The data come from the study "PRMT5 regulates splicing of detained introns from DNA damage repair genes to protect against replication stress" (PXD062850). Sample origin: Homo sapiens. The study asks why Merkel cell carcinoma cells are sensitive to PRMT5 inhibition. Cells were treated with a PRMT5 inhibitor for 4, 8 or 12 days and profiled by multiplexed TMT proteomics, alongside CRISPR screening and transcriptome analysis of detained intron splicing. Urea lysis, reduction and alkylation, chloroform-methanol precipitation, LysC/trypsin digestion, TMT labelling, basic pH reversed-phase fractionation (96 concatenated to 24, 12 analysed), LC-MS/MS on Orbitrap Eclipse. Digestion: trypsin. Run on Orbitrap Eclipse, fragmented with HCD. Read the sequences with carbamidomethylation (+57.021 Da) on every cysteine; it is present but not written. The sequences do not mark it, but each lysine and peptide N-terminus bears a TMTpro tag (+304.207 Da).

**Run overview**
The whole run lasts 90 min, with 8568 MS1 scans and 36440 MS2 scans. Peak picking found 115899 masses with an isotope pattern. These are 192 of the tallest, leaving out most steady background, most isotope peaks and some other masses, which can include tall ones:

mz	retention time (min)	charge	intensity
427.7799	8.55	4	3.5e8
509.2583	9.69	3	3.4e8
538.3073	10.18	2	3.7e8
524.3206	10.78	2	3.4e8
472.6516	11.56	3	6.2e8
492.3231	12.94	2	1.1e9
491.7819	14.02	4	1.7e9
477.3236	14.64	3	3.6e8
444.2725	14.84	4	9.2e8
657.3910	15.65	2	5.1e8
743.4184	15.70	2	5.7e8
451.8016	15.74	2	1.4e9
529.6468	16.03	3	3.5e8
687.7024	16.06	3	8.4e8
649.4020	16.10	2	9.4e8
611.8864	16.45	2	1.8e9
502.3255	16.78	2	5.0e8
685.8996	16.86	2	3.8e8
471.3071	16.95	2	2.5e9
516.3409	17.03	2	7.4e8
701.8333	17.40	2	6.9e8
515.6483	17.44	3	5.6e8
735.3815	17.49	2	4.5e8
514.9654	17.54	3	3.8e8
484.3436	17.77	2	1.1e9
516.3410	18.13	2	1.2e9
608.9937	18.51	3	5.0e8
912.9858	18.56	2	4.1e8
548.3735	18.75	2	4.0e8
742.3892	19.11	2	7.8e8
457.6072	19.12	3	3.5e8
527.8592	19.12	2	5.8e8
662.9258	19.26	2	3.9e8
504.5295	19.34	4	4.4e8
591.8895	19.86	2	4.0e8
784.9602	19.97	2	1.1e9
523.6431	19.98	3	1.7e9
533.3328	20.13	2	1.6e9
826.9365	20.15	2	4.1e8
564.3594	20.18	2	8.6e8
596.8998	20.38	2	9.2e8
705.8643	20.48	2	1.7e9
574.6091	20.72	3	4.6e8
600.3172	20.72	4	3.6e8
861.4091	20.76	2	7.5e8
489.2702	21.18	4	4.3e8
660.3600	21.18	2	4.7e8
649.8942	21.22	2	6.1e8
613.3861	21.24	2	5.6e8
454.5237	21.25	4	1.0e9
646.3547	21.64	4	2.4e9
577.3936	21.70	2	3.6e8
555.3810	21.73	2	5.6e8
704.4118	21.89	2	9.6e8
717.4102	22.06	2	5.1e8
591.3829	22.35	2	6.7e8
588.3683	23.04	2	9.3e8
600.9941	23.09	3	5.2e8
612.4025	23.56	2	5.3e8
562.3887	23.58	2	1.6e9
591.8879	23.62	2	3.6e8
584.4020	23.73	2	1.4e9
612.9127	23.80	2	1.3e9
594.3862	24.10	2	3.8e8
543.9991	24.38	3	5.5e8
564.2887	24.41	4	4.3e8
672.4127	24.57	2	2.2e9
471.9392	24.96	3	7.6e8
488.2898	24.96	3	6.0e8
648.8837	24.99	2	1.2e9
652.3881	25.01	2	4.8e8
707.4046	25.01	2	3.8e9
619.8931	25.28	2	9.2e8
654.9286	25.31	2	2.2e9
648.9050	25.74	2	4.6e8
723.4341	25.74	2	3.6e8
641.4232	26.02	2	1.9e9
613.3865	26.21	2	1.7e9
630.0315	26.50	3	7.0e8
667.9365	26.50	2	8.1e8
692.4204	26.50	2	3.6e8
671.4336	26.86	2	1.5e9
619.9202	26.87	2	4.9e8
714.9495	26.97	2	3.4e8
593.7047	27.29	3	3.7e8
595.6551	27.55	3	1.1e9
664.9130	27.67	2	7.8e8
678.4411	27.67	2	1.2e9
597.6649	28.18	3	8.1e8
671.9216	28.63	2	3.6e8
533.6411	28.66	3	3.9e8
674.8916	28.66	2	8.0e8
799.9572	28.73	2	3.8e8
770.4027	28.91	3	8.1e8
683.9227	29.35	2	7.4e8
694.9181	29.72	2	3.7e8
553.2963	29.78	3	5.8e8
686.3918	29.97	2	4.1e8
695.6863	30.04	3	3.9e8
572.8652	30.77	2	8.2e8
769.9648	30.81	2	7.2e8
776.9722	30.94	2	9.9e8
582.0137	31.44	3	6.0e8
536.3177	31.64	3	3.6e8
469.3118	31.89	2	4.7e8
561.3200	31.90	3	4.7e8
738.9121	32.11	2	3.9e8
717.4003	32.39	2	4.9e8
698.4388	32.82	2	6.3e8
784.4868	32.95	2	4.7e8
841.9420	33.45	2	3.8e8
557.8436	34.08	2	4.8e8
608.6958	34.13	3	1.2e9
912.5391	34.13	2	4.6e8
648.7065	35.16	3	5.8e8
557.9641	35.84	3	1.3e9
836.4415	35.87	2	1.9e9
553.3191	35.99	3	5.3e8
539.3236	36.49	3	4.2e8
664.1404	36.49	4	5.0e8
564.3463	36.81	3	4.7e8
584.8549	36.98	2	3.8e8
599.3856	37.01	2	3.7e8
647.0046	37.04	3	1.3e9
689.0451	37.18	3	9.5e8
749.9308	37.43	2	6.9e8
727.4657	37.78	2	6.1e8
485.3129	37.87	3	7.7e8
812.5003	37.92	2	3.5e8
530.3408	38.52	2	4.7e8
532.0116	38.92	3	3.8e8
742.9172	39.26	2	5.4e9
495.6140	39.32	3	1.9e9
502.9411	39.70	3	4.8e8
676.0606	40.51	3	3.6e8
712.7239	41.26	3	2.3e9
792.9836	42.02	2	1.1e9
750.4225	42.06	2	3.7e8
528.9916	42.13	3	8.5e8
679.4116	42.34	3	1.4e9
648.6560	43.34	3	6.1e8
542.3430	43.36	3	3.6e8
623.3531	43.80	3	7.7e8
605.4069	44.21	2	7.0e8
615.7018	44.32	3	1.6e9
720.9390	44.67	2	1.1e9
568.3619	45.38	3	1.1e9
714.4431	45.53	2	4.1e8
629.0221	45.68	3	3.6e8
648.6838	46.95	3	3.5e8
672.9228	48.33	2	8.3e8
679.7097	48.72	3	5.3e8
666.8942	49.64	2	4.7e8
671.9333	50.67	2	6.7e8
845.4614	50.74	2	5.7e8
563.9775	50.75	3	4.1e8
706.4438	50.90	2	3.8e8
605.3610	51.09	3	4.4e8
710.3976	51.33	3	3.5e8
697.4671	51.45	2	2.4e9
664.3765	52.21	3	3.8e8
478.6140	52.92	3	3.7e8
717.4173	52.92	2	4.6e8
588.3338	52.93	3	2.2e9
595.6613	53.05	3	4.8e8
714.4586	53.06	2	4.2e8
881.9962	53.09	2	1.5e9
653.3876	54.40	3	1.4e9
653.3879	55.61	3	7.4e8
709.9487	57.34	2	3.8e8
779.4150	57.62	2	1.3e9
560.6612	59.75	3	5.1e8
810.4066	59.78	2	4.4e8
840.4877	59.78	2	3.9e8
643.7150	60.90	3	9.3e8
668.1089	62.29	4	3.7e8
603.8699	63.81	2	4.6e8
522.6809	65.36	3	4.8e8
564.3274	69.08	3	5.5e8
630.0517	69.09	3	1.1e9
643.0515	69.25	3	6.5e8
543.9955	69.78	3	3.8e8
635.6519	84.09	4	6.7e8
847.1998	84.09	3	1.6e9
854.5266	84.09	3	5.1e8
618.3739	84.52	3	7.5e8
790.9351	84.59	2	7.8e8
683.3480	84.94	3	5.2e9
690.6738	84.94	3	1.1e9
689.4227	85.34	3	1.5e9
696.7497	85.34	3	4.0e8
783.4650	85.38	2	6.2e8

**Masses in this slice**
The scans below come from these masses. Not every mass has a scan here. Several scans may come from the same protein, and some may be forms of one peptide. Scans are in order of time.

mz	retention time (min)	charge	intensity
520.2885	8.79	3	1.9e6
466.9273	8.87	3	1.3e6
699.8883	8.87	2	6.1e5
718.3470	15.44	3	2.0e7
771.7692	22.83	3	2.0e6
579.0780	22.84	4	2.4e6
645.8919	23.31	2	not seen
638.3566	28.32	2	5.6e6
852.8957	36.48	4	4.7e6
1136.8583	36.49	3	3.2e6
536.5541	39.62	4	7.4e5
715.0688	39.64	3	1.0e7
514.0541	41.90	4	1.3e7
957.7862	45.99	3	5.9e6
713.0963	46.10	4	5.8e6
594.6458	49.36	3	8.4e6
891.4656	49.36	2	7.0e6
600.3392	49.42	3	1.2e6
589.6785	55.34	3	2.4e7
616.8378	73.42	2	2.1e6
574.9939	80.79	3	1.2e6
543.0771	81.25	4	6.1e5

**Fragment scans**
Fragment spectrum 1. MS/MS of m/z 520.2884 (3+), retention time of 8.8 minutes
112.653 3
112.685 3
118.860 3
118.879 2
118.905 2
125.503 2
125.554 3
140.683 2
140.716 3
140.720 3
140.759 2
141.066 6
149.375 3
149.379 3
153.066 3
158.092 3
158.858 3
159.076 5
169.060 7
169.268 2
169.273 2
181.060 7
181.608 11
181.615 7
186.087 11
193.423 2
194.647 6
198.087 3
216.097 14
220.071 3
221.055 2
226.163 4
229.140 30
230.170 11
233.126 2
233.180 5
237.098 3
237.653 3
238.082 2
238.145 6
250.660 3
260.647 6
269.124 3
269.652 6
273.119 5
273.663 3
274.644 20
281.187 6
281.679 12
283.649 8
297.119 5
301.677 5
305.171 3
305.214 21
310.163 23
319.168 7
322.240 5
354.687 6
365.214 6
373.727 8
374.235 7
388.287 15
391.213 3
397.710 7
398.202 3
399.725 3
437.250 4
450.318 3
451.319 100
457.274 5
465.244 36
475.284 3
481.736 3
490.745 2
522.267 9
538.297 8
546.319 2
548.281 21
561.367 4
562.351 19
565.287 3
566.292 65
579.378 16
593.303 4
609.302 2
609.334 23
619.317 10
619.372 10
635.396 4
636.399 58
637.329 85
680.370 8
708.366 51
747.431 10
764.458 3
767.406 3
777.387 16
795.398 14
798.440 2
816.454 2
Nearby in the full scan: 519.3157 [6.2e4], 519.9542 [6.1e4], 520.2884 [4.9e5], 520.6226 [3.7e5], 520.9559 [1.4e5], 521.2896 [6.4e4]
Peak labels:
internal-AS-H2O	141.07
internal-QG-CO	158.09
internal-AS	159.08
internal-QG	186.09
internal-SQ-H2O	198.09
internal-SQ	216.10
y1++	226.16
internal-SQG	273.12
y2-NH3++	281.68
tag ion	305.21
a1	437.25
y1	451.32
b1	465.24
a2	538.30
b2-H2O	548.28
y2-H2O	561.37
y2-NH3	562.35
b2	566.29
y2	579.38
a3	609.33
b3-H2O	619.32
y3-NH3	619.37
y3	636.40
b3	637.33
a4	680.37
b4	708.37
y4-NH3	747.43
y4	764.46
a5	767.41
b5-H2O	777.39
b5	795.40
Rank 1: CTAASQGQK
Assignment confidence: confident, 99%

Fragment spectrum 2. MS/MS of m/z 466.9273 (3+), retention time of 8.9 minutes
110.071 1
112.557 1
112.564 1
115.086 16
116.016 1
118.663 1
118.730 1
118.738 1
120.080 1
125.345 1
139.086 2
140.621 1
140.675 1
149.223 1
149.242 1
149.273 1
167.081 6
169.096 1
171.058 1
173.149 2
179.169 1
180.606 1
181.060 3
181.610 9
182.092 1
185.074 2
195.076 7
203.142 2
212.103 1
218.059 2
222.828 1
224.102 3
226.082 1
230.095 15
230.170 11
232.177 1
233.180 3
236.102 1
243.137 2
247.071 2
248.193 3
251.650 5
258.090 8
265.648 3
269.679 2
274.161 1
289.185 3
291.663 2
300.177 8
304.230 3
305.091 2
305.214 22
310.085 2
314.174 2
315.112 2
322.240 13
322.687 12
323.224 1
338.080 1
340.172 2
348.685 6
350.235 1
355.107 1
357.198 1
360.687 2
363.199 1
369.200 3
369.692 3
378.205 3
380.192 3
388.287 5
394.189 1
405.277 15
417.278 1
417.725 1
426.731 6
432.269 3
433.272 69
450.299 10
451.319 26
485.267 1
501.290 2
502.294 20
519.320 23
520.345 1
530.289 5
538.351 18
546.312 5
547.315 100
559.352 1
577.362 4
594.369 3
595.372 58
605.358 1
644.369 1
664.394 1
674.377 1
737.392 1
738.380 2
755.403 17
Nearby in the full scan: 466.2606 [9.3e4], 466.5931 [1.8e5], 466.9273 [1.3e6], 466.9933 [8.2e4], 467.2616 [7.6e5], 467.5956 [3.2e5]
Peak labels:
internal-NP	212.10
internal-CG	218.06
internal-PC-CO	230.10
internal-PC	258.09
y2++	269.68
y3-H2O++	289.19
internal-CGS	305.09
tag ion	305.21
internal-PCG	315.11
y4-H2O++	369.20
y4-NH3++	369.69
y4++	378.21
a1	405.28
y5-H2O++	417.73
y5++	426.73
b1	433.27
y1	451.32
a2	519.32
y2-H2O	520.35
b2-NH3	530.29
y2	538.35
b2	547.32
y3-H2O	577.36
y3	595.37
b3	644.37
y4-H2O	737.39
y4-NH3	738.38
y4	755.40
Rank 1: QNPCGSK
Assignment confidence: confident, 99%

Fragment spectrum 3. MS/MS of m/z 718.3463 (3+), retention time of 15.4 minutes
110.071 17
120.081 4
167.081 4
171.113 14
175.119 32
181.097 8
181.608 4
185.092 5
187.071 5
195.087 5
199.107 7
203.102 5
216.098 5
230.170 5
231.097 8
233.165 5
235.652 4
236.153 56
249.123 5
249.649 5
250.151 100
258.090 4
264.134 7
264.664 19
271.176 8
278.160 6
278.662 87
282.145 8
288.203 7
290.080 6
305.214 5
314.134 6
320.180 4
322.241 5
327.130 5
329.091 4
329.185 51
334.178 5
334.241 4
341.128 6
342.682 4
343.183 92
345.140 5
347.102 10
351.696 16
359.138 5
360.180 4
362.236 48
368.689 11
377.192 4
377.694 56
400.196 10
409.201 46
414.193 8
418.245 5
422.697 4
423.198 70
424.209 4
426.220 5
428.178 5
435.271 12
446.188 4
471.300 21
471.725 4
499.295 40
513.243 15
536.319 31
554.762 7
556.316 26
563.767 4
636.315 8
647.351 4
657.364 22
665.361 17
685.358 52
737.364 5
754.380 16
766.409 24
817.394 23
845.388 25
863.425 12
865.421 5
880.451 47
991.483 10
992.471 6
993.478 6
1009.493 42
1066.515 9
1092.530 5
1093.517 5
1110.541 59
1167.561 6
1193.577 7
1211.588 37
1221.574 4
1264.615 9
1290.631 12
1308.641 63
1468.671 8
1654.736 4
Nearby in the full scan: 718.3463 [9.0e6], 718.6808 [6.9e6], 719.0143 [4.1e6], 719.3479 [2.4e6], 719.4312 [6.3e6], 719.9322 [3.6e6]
Peak labels:
H immonium	110.07
F immonium	120.08
internal-PT-CO	171.11
y1	175.12
internal-PT-H2O	181.10
internal-TT-H2O	185.09
internal-GE	187.07
internal-HG	195.09
internal-PT	199.11
internal-TT	203.10
internal-NT	216.10
internal-TE	231.10
internal-TF	249.12
b2++	250.15
internal-CP	258.09
y2-NH3	271.18
b3++	278.66
y2	288.20
internal-EC	290.08
tag ion	305.21
internal-TEN-H2O	327.13
internal-GEC-H2O	329.09
b4-H2O++	334.18
a1	334.24
internal-CPT-H2O	341.13
b4++	343.18
internal-TEN	345.14
internal-GEC	347.10
internal-CPT	359.14
b1	362.24
b5-H2O++	414.19
y3-NH3	418.25
b5++	423.20
y3	435.27
internal-TTEN	446.19
a2	471.30
b6++	471.73
b2	499.30
b7-H2O++	513.24
y4	536.32
b3	556.32
b8-H2O++	563.77
y5-H2O	647.35
a4	657.36
y5	665.36
b4	685.36
y6	766.41
a5	817.39
b5	845.39
y7-NH3	863.43
y7	880.45
y8-H2O	991.48
y8-NH3	992.47
y8-NH3 isotope	993.48
y8	1009.49
y9-H2O	1092.53
y9-NH3	1093.52
y9	1110.54
y10-H2O	1193.58
y10	1211.59
y11-H2O	1290.63
y11	1308.64
y12	1468.67
y14	1654.74
Rank 1: GHGECPTTENTETFIR
Assignment confidence: confident, 99%

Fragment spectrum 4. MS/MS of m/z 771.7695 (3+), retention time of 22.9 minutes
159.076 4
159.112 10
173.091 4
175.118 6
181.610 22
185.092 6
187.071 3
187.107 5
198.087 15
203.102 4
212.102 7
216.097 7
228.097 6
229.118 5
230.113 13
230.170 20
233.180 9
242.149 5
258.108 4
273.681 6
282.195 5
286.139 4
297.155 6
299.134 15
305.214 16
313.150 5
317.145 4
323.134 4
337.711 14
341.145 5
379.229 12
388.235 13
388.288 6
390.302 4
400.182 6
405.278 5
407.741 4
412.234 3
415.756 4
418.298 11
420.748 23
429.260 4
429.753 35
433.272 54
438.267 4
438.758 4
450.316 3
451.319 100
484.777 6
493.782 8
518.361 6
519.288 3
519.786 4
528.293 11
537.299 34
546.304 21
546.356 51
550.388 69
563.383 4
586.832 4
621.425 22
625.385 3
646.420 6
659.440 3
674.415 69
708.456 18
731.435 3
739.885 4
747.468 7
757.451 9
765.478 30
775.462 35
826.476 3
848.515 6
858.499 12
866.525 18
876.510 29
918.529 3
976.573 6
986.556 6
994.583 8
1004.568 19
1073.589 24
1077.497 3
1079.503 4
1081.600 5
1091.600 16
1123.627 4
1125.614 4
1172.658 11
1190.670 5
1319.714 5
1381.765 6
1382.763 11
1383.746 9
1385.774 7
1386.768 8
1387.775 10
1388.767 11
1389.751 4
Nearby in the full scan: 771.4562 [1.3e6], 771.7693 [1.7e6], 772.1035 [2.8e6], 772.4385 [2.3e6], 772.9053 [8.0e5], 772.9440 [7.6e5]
Peak labels:
internal-TG	159.08
internal-SV-CO	159.11
internal-AT	173.09
internal-TT-H2O	185.09
internal-EG	187.07
internal-SV	187.11
internal-QS-H2O	198.09
internal-TT	203.10
internal-QT-H2O	212.10
internal-QS	216.10
internal-VE	229.12
internal-QT	230.11
internal-LQ	242.15
internal-EGA	258.11
internal-VEG	286.14
internal-TQS-H2O	299.13
tag ion	305.21
internal-TQS	317.15
a1	405.28
b1	433.27
y1	451.32
a2	518.36
b2	546.36
y2	550.39
y3	621.43
a3	646.42
b3	674.42
y4	708.46
y5-H2O	747.47
b4-H2O	757.45
y5	765.48
b4	775.46
y6-H2O	848.52
b5-H2O	858.50
y6	866.53
b5	876.51
y8-H2O	976.57
b6-H2O	986.56
y8	994.58
b6	1004.57
b7-H2O	1073.59
b7	1091.60
y9	1123.63
b8-H2O	1172.66
b8	1190.67
b9	1319.71
Rank 1: QLQTTQSVEGATGSAVK
Assignment confidence: confident, 99%

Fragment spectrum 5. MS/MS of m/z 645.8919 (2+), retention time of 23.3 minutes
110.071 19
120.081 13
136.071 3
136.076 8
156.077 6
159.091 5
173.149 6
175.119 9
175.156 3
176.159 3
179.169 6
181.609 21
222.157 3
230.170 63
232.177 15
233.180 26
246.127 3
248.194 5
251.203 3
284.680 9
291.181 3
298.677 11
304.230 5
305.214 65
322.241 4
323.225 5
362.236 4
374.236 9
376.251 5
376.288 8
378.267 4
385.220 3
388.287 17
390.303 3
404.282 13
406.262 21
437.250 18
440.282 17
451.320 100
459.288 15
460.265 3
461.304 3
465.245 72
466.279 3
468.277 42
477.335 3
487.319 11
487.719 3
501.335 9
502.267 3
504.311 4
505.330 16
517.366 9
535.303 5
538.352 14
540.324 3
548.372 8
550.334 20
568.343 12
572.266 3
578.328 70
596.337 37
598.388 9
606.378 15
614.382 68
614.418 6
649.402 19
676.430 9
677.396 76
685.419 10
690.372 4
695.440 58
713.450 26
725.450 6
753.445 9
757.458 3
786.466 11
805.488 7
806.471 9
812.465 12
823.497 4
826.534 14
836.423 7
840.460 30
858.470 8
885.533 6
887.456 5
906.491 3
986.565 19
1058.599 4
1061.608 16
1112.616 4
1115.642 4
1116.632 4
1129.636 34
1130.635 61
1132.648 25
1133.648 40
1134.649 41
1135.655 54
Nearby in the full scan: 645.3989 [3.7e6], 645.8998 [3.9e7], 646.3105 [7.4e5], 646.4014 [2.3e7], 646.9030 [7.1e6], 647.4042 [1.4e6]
Peak labels: no ion series assigned
Rank 1: no confident match

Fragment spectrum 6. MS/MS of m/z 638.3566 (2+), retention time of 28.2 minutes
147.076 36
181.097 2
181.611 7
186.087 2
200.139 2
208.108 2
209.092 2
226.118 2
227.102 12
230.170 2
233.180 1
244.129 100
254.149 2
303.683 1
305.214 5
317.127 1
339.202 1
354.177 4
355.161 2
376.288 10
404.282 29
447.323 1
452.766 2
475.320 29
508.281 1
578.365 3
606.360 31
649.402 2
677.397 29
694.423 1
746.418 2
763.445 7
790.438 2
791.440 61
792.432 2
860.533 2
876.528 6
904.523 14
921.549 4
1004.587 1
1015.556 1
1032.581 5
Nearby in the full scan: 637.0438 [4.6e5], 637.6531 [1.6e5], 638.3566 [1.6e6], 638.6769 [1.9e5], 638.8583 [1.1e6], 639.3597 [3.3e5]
Peak labels:
y1	147.08
internal-AN	186.09
y2-H2O	226.12
y2-NH3	227.10
y2	244.13
tag ion	305.21
internal-MAN	317.13
internal-IQP	339.20
y3-H2O	354.18
y3-NH3	355.16
a1	376.29
b1	404.28
a2	447.32
b2	475.32
a3	578.37
b3	606.36
a4	649.40
b4	677.40
a5	763.45
b5	791.44
a6	876.53
b6	904.52
a7	1004.59
b7-NH3	1015.56
b7	1032.58
Rank 1: VAMANIQPQ
Assignment confidence: confident, 99%

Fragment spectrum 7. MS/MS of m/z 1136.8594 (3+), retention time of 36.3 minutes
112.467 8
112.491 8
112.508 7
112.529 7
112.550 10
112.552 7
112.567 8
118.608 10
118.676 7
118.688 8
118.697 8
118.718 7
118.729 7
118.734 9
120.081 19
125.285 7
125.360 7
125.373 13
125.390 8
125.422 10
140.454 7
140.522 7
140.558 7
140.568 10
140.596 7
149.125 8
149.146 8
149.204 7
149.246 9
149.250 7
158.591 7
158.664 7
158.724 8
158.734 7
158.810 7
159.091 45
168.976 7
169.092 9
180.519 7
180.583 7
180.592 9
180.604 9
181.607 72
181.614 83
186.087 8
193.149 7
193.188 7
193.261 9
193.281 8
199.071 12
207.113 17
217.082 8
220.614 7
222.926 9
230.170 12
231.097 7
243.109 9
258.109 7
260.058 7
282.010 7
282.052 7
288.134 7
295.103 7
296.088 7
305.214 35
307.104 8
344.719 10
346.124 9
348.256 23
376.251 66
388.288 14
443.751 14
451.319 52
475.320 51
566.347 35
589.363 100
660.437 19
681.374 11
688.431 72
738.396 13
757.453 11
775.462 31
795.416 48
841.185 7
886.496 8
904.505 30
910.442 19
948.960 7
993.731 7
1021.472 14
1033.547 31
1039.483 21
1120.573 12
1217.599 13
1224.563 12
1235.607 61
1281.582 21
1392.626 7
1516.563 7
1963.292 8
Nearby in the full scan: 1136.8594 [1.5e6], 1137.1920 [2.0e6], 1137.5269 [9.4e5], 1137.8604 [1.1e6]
Peak labels:
F immonium	120.08
W immonium	159.09
internal-QG	186.09
internal-SE-H2O	199.07
internal-SE	217.08
internal-TE	231.10
internal-QGG	243.11
internal-QE	258.11
internal-WT	288.13
tag ion	305.21
internal-SEE	346.12
a1	348.26
b1	376.25
y1	451.32
b2	475.32
y2	566.35
b3	589.36
a4	660.44
y3	681.37
b4	688.43
y4	738.40
b5-H2O	757.45
b5	775.46
y5	795.42
b6-H2O	886.50
b6	904.51
y6	910.44
y7-H2O	1021.47
b7	1033.55
y7	1039.48
b8	1120.57
b9-H2O	1217.60
y9	1224.56
b9	1235.61
y10	1281.58
y11-NH3	1392.63
Rank 1: AVNVSEESDWTENSFQGGQEDGGDDK
Assignment confidence: confident, 99%

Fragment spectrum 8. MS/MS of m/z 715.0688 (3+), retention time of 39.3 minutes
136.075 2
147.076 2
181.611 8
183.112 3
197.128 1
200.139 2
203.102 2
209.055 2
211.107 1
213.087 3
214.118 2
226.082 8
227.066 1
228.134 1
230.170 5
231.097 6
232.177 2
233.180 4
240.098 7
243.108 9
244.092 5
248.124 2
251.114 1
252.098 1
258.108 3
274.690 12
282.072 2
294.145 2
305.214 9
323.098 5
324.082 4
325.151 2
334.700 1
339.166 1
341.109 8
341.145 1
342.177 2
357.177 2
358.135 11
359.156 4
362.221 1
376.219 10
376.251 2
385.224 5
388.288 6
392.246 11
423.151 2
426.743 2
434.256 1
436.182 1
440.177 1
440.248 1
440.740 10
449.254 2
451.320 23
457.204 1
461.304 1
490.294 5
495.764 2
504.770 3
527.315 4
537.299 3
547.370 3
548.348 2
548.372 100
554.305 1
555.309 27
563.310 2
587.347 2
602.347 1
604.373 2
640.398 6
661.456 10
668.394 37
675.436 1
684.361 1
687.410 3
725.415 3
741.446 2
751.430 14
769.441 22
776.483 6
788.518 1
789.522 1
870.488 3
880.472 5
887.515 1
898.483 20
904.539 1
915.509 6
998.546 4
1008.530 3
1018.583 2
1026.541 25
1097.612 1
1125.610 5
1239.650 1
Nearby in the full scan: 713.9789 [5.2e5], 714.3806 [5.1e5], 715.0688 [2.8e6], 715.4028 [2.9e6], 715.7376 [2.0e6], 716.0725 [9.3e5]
Peak labels:
Y immonium	136.08
internal-QV-CO	200.14
internal-TE-CO	203.10
internal-TE-H2O	213.09
internal-VN	214.12
internal-QV	228.13
internal-TE	231.10
internal-EQ-H2O	240.10
internal-NQ	243.11
internal-QD	244.09
internal-EQ	258.11
y2++	274.69
tag ion	305.21
internal-EQV-H2O	339.17
internal-TEQ-H2O	341.15
internal-QVN	342.18
internal-EQV	357.18
internal-NQD	358.14
internal-TEQ	359.16
b1	392.25
y1	451.32
internal-VNQD	457.20
a2	527.32
b2-H2O	537.30
y2	548.37
b2	555.31
a3	640.40
y3	661.46
b3	668.39
a4	741.45
b4-H2O	751.43
b4	769.44
y4	776.48
a5	870.49
b5-H2O	880.47
y5-NH3	887.52
b5	898.48
y5	904.54
a6	998.55
b6-H2O	1008.53
y6	1018.58
b6	1026.54
a7	1097.61
b7	1125.61
b8	1239.65
Rank 1: SYLTEQVNQDLPK
Assignment confidence: confident, 99%

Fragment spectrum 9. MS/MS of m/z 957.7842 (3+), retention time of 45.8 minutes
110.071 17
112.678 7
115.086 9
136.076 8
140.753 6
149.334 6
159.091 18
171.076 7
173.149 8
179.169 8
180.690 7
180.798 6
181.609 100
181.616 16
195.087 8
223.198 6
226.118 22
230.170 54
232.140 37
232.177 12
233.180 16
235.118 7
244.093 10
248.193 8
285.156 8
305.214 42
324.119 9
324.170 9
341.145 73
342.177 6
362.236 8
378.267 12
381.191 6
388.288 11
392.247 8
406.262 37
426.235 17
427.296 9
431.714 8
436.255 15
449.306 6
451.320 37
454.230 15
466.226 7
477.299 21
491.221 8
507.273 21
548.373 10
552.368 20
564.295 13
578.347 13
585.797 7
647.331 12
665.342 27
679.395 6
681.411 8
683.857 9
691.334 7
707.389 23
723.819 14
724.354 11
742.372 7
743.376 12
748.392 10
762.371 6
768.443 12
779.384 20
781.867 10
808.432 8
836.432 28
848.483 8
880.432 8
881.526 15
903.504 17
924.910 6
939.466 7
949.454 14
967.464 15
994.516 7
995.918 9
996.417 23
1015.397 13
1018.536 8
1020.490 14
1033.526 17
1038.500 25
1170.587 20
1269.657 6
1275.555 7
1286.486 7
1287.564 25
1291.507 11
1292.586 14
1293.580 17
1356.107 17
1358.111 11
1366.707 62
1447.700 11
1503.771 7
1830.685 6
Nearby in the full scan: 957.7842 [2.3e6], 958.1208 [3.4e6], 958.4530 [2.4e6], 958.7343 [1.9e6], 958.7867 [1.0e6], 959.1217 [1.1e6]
Peak labels:
W immonium	159.09
tag ion	305.21
a1	378.27
b1	406.26
a2	449.31
y1	451.32
b2	477.30
y2	552.37
b3	578.35
a4	679.40
y3	681.41
b4	707.39
y9++	724.35
y4	768.44
y10++	781.87
a5	808.43
b5	836.43
y5	881.53
y6	1018.54
y9	1447.70
Rank 1: TATEEWGTEDWNEDLSETK, carrying a sodium ion in place of a proton (+21.982 Da) at an undetermined site
Assignment confidence: fairly confident, 90%

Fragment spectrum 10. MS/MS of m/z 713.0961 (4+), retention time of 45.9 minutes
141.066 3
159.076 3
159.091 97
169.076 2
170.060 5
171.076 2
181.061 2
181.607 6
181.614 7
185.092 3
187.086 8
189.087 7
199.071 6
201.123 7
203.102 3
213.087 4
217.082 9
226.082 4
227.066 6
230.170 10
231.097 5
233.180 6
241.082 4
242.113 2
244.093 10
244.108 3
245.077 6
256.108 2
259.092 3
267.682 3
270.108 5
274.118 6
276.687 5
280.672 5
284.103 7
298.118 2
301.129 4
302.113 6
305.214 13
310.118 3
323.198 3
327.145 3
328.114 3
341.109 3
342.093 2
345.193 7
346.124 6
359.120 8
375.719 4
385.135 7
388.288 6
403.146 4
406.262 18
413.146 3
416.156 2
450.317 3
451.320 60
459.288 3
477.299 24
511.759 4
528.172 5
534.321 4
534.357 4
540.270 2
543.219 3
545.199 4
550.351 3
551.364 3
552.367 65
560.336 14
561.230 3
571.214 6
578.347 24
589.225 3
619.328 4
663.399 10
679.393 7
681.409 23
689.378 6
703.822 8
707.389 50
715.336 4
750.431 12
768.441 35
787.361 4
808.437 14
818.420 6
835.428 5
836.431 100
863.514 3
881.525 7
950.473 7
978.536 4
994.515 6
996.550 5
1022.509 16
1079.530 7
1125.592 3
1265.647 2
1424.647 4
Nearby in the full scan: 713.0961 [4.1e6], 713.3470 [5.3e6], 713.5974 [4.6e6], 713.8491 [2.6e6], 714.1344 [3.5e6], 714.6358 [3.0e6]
Against scan 9, this peptide measures about 21.98 Da lighter. Shared peaks include that scan's b3, b4, b5, y1, y2, y3, y4 and y5. Shifted by that mass: that scan's y6 to 996.55.
Peak labels:
internal-GT-H2O	141.07
internal-GT	159.08
W immonium	159.09
internal-SE-CO	189.09
internal-SE-H2O	199.07
internal-LS	201.12
internal-TE-CO	203.10
internal-TE-H2O	213.09
internal-SE	217.08
internal-NE-H2O	226.08
internal-ED-H2O	227.07
internal-TE	231.10
internal-EE-H2O	241.08
internal-NE	244.09
internal-WG	244.11
internal-ED	245.08
internal-EE	259.09
y2-H2O++	267.68
internal-DW-CO	274.12
y2++	276.69
internal-WN	301.13
internal-DW	302.11
tag ion	305.21
internal-TED-H2O	328.11
internal-NED-H2O	341.11
internal-TED	346.12
internal-NED	359.12
y4-H2O++	375.72
internal-GTED	403.15
b1	406.26
internal-DWN	416.16
y1	451.32
b2-H2O	459.29
b2	477.30
y2-H2O	534.36
internal-EDWN	545.20
a3	550.35
y2	552.37
b3-H2O	560.34
b3	578.35
y3-H2O	663.40
a4	679.39
y3	681.41
b4-H2O	689.38
b4	707.39
y4-H2O	750.43
y4	768.44
a5	808.44
b5-H2O	818.42
b5	836.43
y5-H2O	863.51
y5	881.53
y6-H2O	978.54
a6	994.52
y6	996.55
b6	1022.51
b7	1079.53
y7	1125.59
b10	1424.65
Rank 1: TATEEWGTEDWNEDLSETK
Assignment confidence: confident, 99%

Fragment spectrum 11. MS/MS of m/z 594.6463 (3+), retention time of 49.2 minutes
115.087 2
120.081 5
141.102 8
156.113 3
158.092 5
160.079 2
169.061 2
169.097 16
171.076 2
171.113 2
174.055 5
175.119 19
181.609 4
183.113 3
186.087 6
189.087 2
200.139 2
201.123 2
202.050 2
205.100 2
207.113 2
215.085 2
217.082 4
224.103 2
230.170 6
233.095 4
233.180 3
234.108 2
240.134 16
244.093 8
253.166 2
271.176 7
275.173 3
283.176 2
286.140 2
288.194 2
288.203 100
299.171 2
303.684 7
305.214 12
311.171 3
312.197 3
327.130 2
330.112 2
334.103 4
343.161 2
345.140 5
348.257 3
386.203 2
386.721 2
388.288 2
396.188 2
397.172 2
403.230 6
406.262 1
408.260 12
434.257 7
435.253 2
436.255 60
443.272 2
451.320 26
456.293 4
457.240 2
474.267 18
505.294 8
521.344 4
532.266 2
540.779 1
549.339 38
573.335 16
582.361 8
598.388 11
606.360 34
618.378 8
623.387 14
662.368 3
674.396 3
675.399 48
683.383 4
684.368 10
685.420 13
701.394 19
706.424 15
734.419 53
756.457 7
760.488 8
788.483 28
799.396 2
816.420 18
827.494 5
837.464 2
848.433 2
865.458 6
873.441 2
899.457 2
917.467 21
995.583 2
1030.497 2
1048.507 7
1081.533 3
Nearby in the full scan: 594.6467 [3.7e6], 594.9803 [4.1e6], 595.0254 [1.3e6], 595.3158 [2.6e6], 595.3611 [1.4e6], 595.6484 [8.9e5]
Peak labels:
y1-NH3	158.09
internal-LG	171.11
y1	175.12
internal-GQ	186.09
internal-TD-CO	189.09
internal-MT-CO	205.10
internal-MT-H2O	215.09
internal-TD	217.08
internal-MT	233.10
internal-DQ	244.09
y2-NH3	271.18
internal-VAD	286.14
y2	288.20
internal-LGQ	299.17
tag ion	305.21
internal-TDQ-H2O	327.13
internal-DQV	343.16
internal-TDQ	345.14
y3-NH3	386.20
y3	403.23
a1	408.26
b1	436.26
y4-NH3	457.24
y4	474.27
a2	521.34
b2	549.34
y5	573.34
b3	606.36
y6-H2O	683.38
y6-NH3	684.37
y6	701.39
a4	706.42
b4	734.42
y7-NH3	799.40
y7	816.42
a5	837.46
b5-NH3	848.43
b5	865.46
y8-H2O	899.46
y8	917.47
y9-H2O	1030.50
y9	1048.51
b7	1081.53
Rank 1: MLGQMTDQVADLR
Assignment confidence: confident, 99%

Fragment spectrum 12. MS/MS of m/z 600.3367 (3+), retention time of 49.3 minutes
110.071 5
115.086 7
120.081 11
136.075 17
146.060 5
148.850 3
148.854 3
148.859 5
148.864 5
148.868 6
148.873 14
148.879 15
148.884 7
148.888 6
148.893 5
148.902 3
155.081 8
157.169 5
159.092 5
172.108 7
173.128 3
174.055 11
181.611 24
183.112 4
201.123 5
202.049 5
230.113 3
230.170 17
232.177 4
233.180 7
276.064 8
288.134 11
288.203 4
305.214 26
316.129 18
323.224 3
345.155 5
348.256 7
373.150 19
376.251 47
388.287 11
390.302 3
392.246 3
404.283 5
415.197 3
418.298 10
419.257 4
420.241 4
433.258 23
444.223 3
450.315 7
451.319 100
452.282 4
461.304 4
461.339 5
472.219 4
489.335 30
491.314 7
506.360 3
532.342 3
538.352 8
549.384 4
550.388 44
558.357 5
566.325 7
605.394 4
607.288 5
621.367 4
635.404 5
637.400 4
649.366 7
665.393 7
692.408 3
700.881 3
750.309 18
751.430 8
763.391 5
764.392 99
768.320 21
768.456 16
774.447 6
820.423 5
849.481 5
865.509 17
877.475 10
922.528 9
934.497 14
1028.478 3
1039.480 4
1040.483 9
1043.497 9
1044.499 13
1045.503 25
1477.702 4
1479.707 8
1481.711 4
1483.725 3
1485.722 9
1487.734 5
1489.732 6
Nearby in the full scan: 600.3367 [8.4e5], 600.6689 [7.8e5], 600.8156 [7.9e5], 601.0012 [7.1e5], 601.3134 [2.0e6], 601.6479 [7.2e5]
Peak labels:
internal-GP	155.08
W immonium	159.09
internal-CD	276.06
internal-PW(+31.99)-CO	288.13
tag ion	305.21
internal-PW(+31.99)	316.13
a1	348.26
internal-GPW(+31.99)	373.15
b1	376.25
internal-PW(+31.99)V	415.20
y4++	433.26
y1	451.32
a2	461.34
internal-GPW(+31.99)V	472.22
b2	489.34
y2	550.39
a3	621.37
b3	649.37
y3-NH3	751.43
b4	764.39
y3	768.46
a5	849.48
y4	865.51
b5	877.48
y5	922.53
b6	934.50
Rank 1: ALCDLGPW(+31.99)VK
Assignment confidence: fairly confident, 90%

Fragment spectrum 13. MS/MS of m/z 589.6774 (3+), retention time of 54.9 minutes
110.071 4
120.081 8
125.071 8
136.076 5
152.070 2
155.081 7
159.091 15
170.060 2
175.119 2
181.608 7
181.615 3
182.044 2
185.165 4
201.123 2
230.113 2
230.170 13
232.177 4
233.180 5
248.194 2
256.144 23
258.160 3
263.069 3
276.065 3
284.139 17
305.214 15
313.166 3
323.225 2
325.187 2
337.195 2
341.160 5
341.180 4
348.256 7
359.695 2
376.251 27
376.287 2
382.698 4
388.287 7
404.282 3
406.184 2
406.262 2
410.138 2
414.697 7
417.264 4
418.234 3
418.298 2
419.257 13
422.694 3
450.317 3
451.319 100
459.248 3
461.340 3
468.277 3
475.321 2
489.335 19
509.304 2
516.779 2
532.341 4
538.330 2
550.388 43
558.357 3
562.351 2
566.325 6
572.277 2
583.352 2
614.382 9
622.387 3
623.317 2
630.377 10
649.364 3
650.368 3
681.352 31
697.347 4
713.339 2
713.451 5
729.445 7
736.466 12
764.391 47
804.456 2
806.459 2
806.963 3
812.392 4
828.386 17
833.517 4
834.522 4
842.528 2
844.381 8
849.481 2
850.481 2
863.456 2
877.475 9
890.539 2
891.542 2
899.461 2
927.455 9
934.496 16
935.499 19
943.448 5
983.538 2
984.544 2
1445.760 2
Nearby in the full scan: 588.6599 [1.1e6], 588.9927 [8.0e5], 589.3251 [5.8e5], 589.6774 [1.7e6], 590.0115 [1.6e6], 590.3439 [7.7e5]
Compared with scan 12, this peptide measures about 31.98 Da lighter. Shared peaks include that scan's b1, b2, b3, b4, b5, b6, y1 and y2. Moved by the same mass, divided by the ion's charge: that scan's y3 to 736.47, y4 to 833.52, y4++ to 417.26, y5 to 890.54.
Peak labels:
internal-GP	155.08
W immonium	159.09
internal-PW-CO	256.14
internal-CD	276.07
internal-PW	284.14
tag ion	305.21
internal-GPW	341.16
a1	348.26
b1	376.25
y4++	417.26
y1	451.32
a2	461.34
b2	489.34
y2	550.39
b3	649.36
y3	736.47
b4	764.39
y4	833.52
y4 isotope	834.52
a5	849.48
a5 isotope	850.48
b5	877.48
y5	890.54
y5 isotope	891.54
b6	934.50
b6 isotope	935.50
Rank 1: ALCDLGPWVK
Assignment confidence: confident, 99%

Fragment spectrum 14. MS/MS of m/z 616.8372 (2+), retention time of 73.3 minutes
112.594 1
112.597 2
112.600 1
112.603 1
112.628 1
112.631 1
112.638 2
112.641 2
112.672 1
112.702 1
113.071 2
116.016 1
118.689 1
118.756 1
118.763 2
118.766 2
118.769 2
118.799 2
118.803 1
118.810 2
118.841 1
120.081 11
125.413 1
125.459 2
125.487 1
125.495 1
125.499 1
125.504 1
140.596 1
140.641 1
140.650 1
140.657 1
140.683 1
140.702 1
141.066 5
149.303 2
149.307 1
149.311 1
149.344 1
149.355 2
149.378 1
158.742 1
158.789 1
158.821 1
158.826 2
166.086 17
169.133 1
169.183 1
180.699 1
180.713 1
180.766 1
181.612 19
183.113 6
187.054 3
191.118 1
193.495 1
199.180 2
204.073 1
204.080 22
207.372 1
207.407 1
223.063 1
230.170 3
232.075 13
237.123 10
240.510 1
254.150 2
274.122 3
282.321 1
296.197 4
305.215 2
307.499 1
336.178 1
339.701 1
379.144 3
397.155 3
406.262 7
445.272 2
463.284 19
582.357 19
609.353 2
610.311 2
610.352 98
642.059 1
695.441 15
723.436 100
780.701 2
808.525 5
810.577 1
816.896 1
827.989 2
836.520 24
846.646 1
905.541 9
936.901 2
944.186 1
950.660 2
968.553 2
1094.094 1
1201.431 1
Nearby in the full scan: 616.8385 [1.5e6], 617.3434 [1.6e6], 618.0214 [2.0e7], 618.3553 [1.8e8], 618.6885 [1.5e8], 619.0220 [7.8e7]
Peak labels:
F immonium	120.08
y1	166.09
internal-CA-CO	204.08
internal-CA	232.08
y2	237.12
internal-IC	274.12
tag ion	305.22
y3-H2O	379.14
y3	397.16
b1	406.26
b2-H2O	445.27
b2	463.28
a3	582.36
b3	610.35
a4	695.44
b4	723.44
a5	808.53
b5	836.52
Rank 1: TGFLICAF
Assignment confidence: confident, 99%

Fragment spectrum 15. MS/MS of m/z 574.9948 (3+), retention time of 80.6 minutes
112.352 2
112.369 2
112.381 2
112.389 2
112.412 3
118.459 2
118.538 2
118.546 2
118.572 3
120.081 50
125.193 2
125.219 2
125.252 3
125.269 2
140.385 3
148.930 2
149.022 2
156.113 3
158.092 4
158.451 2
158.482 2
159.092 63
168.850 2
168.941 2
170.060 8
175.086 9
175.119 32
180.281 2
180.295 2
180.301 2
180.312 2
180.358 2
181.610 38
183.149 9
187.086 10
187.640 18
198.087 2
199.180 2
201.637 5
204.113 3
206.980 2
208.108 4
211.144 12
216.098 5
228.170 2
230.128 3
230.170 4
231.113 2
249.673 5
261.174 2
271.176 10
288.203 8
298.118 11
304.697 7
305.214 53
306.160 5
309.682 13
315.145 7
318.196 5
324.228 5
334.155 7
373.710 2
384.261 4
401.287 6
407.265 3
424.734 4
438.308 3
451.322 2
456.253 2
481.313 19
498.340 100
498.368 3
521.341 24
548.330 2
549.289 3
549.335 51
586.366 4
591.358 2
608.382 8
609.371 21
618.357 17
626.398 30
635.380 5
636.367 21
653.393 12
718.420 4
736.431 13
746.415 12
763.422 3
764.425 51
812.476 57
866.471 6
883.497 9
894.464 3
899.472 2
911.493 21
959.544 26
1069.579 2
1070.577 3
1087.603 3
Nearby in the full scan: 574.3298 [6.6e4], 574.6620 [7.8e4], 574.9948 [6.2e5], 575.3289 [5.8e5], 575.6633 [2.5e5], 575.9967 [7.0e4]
Peak labels:
F immonium	120.08
y1-NH3	158.09
W immonium	159.09
y1	175.12
internal-PL-CO	183.15
internal-SQ-H2O	198.09
internal-PL	211.14
internal-SQ	216.10
y4++	249.67
y2-NH3	271.18
y2	288.20
tag ion	305.21
internal-FW-CO	306.16
internal-WQ	315.15
internal-PLL	324.23
internal-FW	334.16
y3-NH3	384.26
y3	401.29
y4-NH3	481.31
y4	498.34
a2	521.34
b2	549.34
y5-NH3	609.37
b3-H2O	618.36
y5	626.40
b3	636.37
a4	736.43
b4-H2O	746.42
b4	764.43
y6	812.48
a5	883.50
b5-NH3	894.46
b5	911.49
y7	959.54
y8-NH3	1070.58
y8	1087.60
Rank 1: PFSQFWQPLLR
Assignment confidence: confident, 99%

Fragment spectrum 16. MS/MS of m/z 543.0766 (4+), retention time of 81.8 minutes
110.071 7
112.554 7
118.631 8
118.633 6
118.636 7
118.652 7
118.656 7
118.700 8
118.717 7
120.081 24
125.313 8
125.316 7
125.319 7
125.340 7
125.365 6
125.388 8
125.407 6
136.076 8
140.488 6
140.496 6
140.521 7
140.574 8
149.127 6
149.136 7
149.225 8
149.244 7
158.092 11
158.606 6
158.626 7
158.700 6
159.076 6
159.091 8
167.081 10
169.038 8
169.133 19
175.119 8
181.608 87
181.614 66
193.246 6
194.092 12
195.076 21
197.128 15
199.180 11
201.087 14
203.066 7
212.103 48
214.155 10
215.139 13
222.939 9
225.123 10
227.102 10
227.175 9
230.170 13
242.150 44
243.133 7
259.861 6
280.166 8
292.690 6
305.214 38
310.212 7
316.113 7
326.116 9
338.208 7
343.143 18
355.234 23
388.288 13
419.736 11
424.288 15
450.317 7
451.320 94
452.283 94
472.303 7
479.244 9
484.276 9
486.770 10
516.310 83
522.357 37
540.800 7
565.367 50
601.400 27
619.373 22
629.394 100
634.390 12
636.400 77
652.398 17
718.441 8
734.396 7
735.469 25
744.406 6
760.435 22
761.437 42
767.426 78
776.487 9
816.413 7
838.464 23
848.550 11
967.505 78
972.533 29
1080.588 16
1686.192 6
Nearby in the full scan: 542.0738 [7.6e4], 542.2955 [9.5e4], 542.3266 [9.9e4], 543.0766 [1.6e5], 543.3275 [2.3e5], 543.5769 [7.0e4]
Peak labels:
F immonium	120.08
tag ion	305.21
internal-DAE	316.11
internal-IIQ	355.23
a1	424.29
y1	451.32
b1	452.28
internal-EIIQ	484.28
y2	522.36
b2	565.37
y3-NH3	619.37
b3-H2O	634.39
y3	636.40
b3	652.40
y4-NH3	718.44
y4	735.47
b4	767.43
b5	838.46
y5	848.55
b6	967.51
b7	1080.59
Rank 1: FLSDAEIIQLVNAK
Assignment confidence: confident, 99%

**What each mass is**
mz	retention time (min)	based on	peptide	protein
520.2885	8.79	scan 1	CTAASQGQK	RNGTT
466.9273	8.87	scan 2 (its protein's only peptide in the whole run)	QNPCGSK	CDKN1A (rests on one peptide)
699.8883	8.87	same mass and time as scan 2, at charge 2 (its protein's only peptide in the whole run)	QNPCGSK	CDKN1A (rests on one peptide)
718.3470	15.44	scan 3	GHGECPTTENTETFIR	RNGTT
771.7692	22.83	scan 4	QLQTTQSVEGATGSAVK	UBAP2L
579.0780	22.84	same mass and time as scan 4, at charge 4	QLQTTQSVEGATGSAVK	UBAP2L
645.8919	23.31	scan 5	unknown	-
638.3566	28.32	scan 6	VAMANIQPQ	VCL
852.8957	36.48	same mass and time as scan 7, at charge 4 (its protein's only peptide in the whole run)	AVNVSEESDWTENSFQGGQEDGGDDK	PPM1E (rests on one peptide)
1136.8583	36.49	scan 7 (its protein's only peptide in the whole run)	AVNVSEESDWTENSFQGGQEDGGDDK	PPM1E (rests on one peptide)
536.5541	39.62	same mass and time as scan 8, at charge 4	SYLTEQVNQDLPK	PCK2
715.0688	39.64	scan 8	SYLTEQVNQDLPK	PCK2
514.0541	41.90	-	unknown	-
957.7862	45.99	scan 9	TATEEWGTEDWNEDLSETK + a sodium ion in place of a proton (+21.982 Da) (site open)	UBAP2L
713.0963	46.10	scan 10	TATEEWGTEDWNEDLSETK	UBAP2L
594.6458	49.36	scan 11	MLGQMTDQVADLR	VCL
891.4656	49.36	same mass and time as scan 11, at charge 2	MLGQMTDQVADLR	VCL
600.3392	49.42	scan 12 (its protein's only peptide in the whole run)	ALCDLGPW(+31.99)VK	VKORC1L1 (rests on one peptide)
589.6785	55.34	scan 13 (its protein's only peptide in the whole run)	ALCDLGPWVK	VKORC1L1 (rests on one peptide)
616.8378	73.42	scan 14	TGFLICAF	RNGTT
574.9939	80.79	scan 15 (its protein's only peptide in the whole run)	PFSQFWQPLLR	LAS1L (rests on one peptide)
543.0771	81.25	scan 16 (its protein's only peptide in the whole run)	FLSDAEIIQLVNAK	HMGCR (rests on one peptide)

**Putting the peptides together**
- Scans 1, 3 and 14: 3 peptides of mRNA-capping enzyme (RNGTT, O60942). These scans cover residues 93-108, 133-140 and 565-573 of its 597 residues.
- Scans 4, 9 and 10: 2 peptides of Ubiquitin-associated protein 2-like (UBAP2L, Q14157). These scans cover residues 239-257 and 628-644 of its 1087 residues.
- Scans 6 and 11: 2 peptides of Vinculin (VCL, P18206). These scans cover residues 327-339 and 739-747 of its 1134 residues.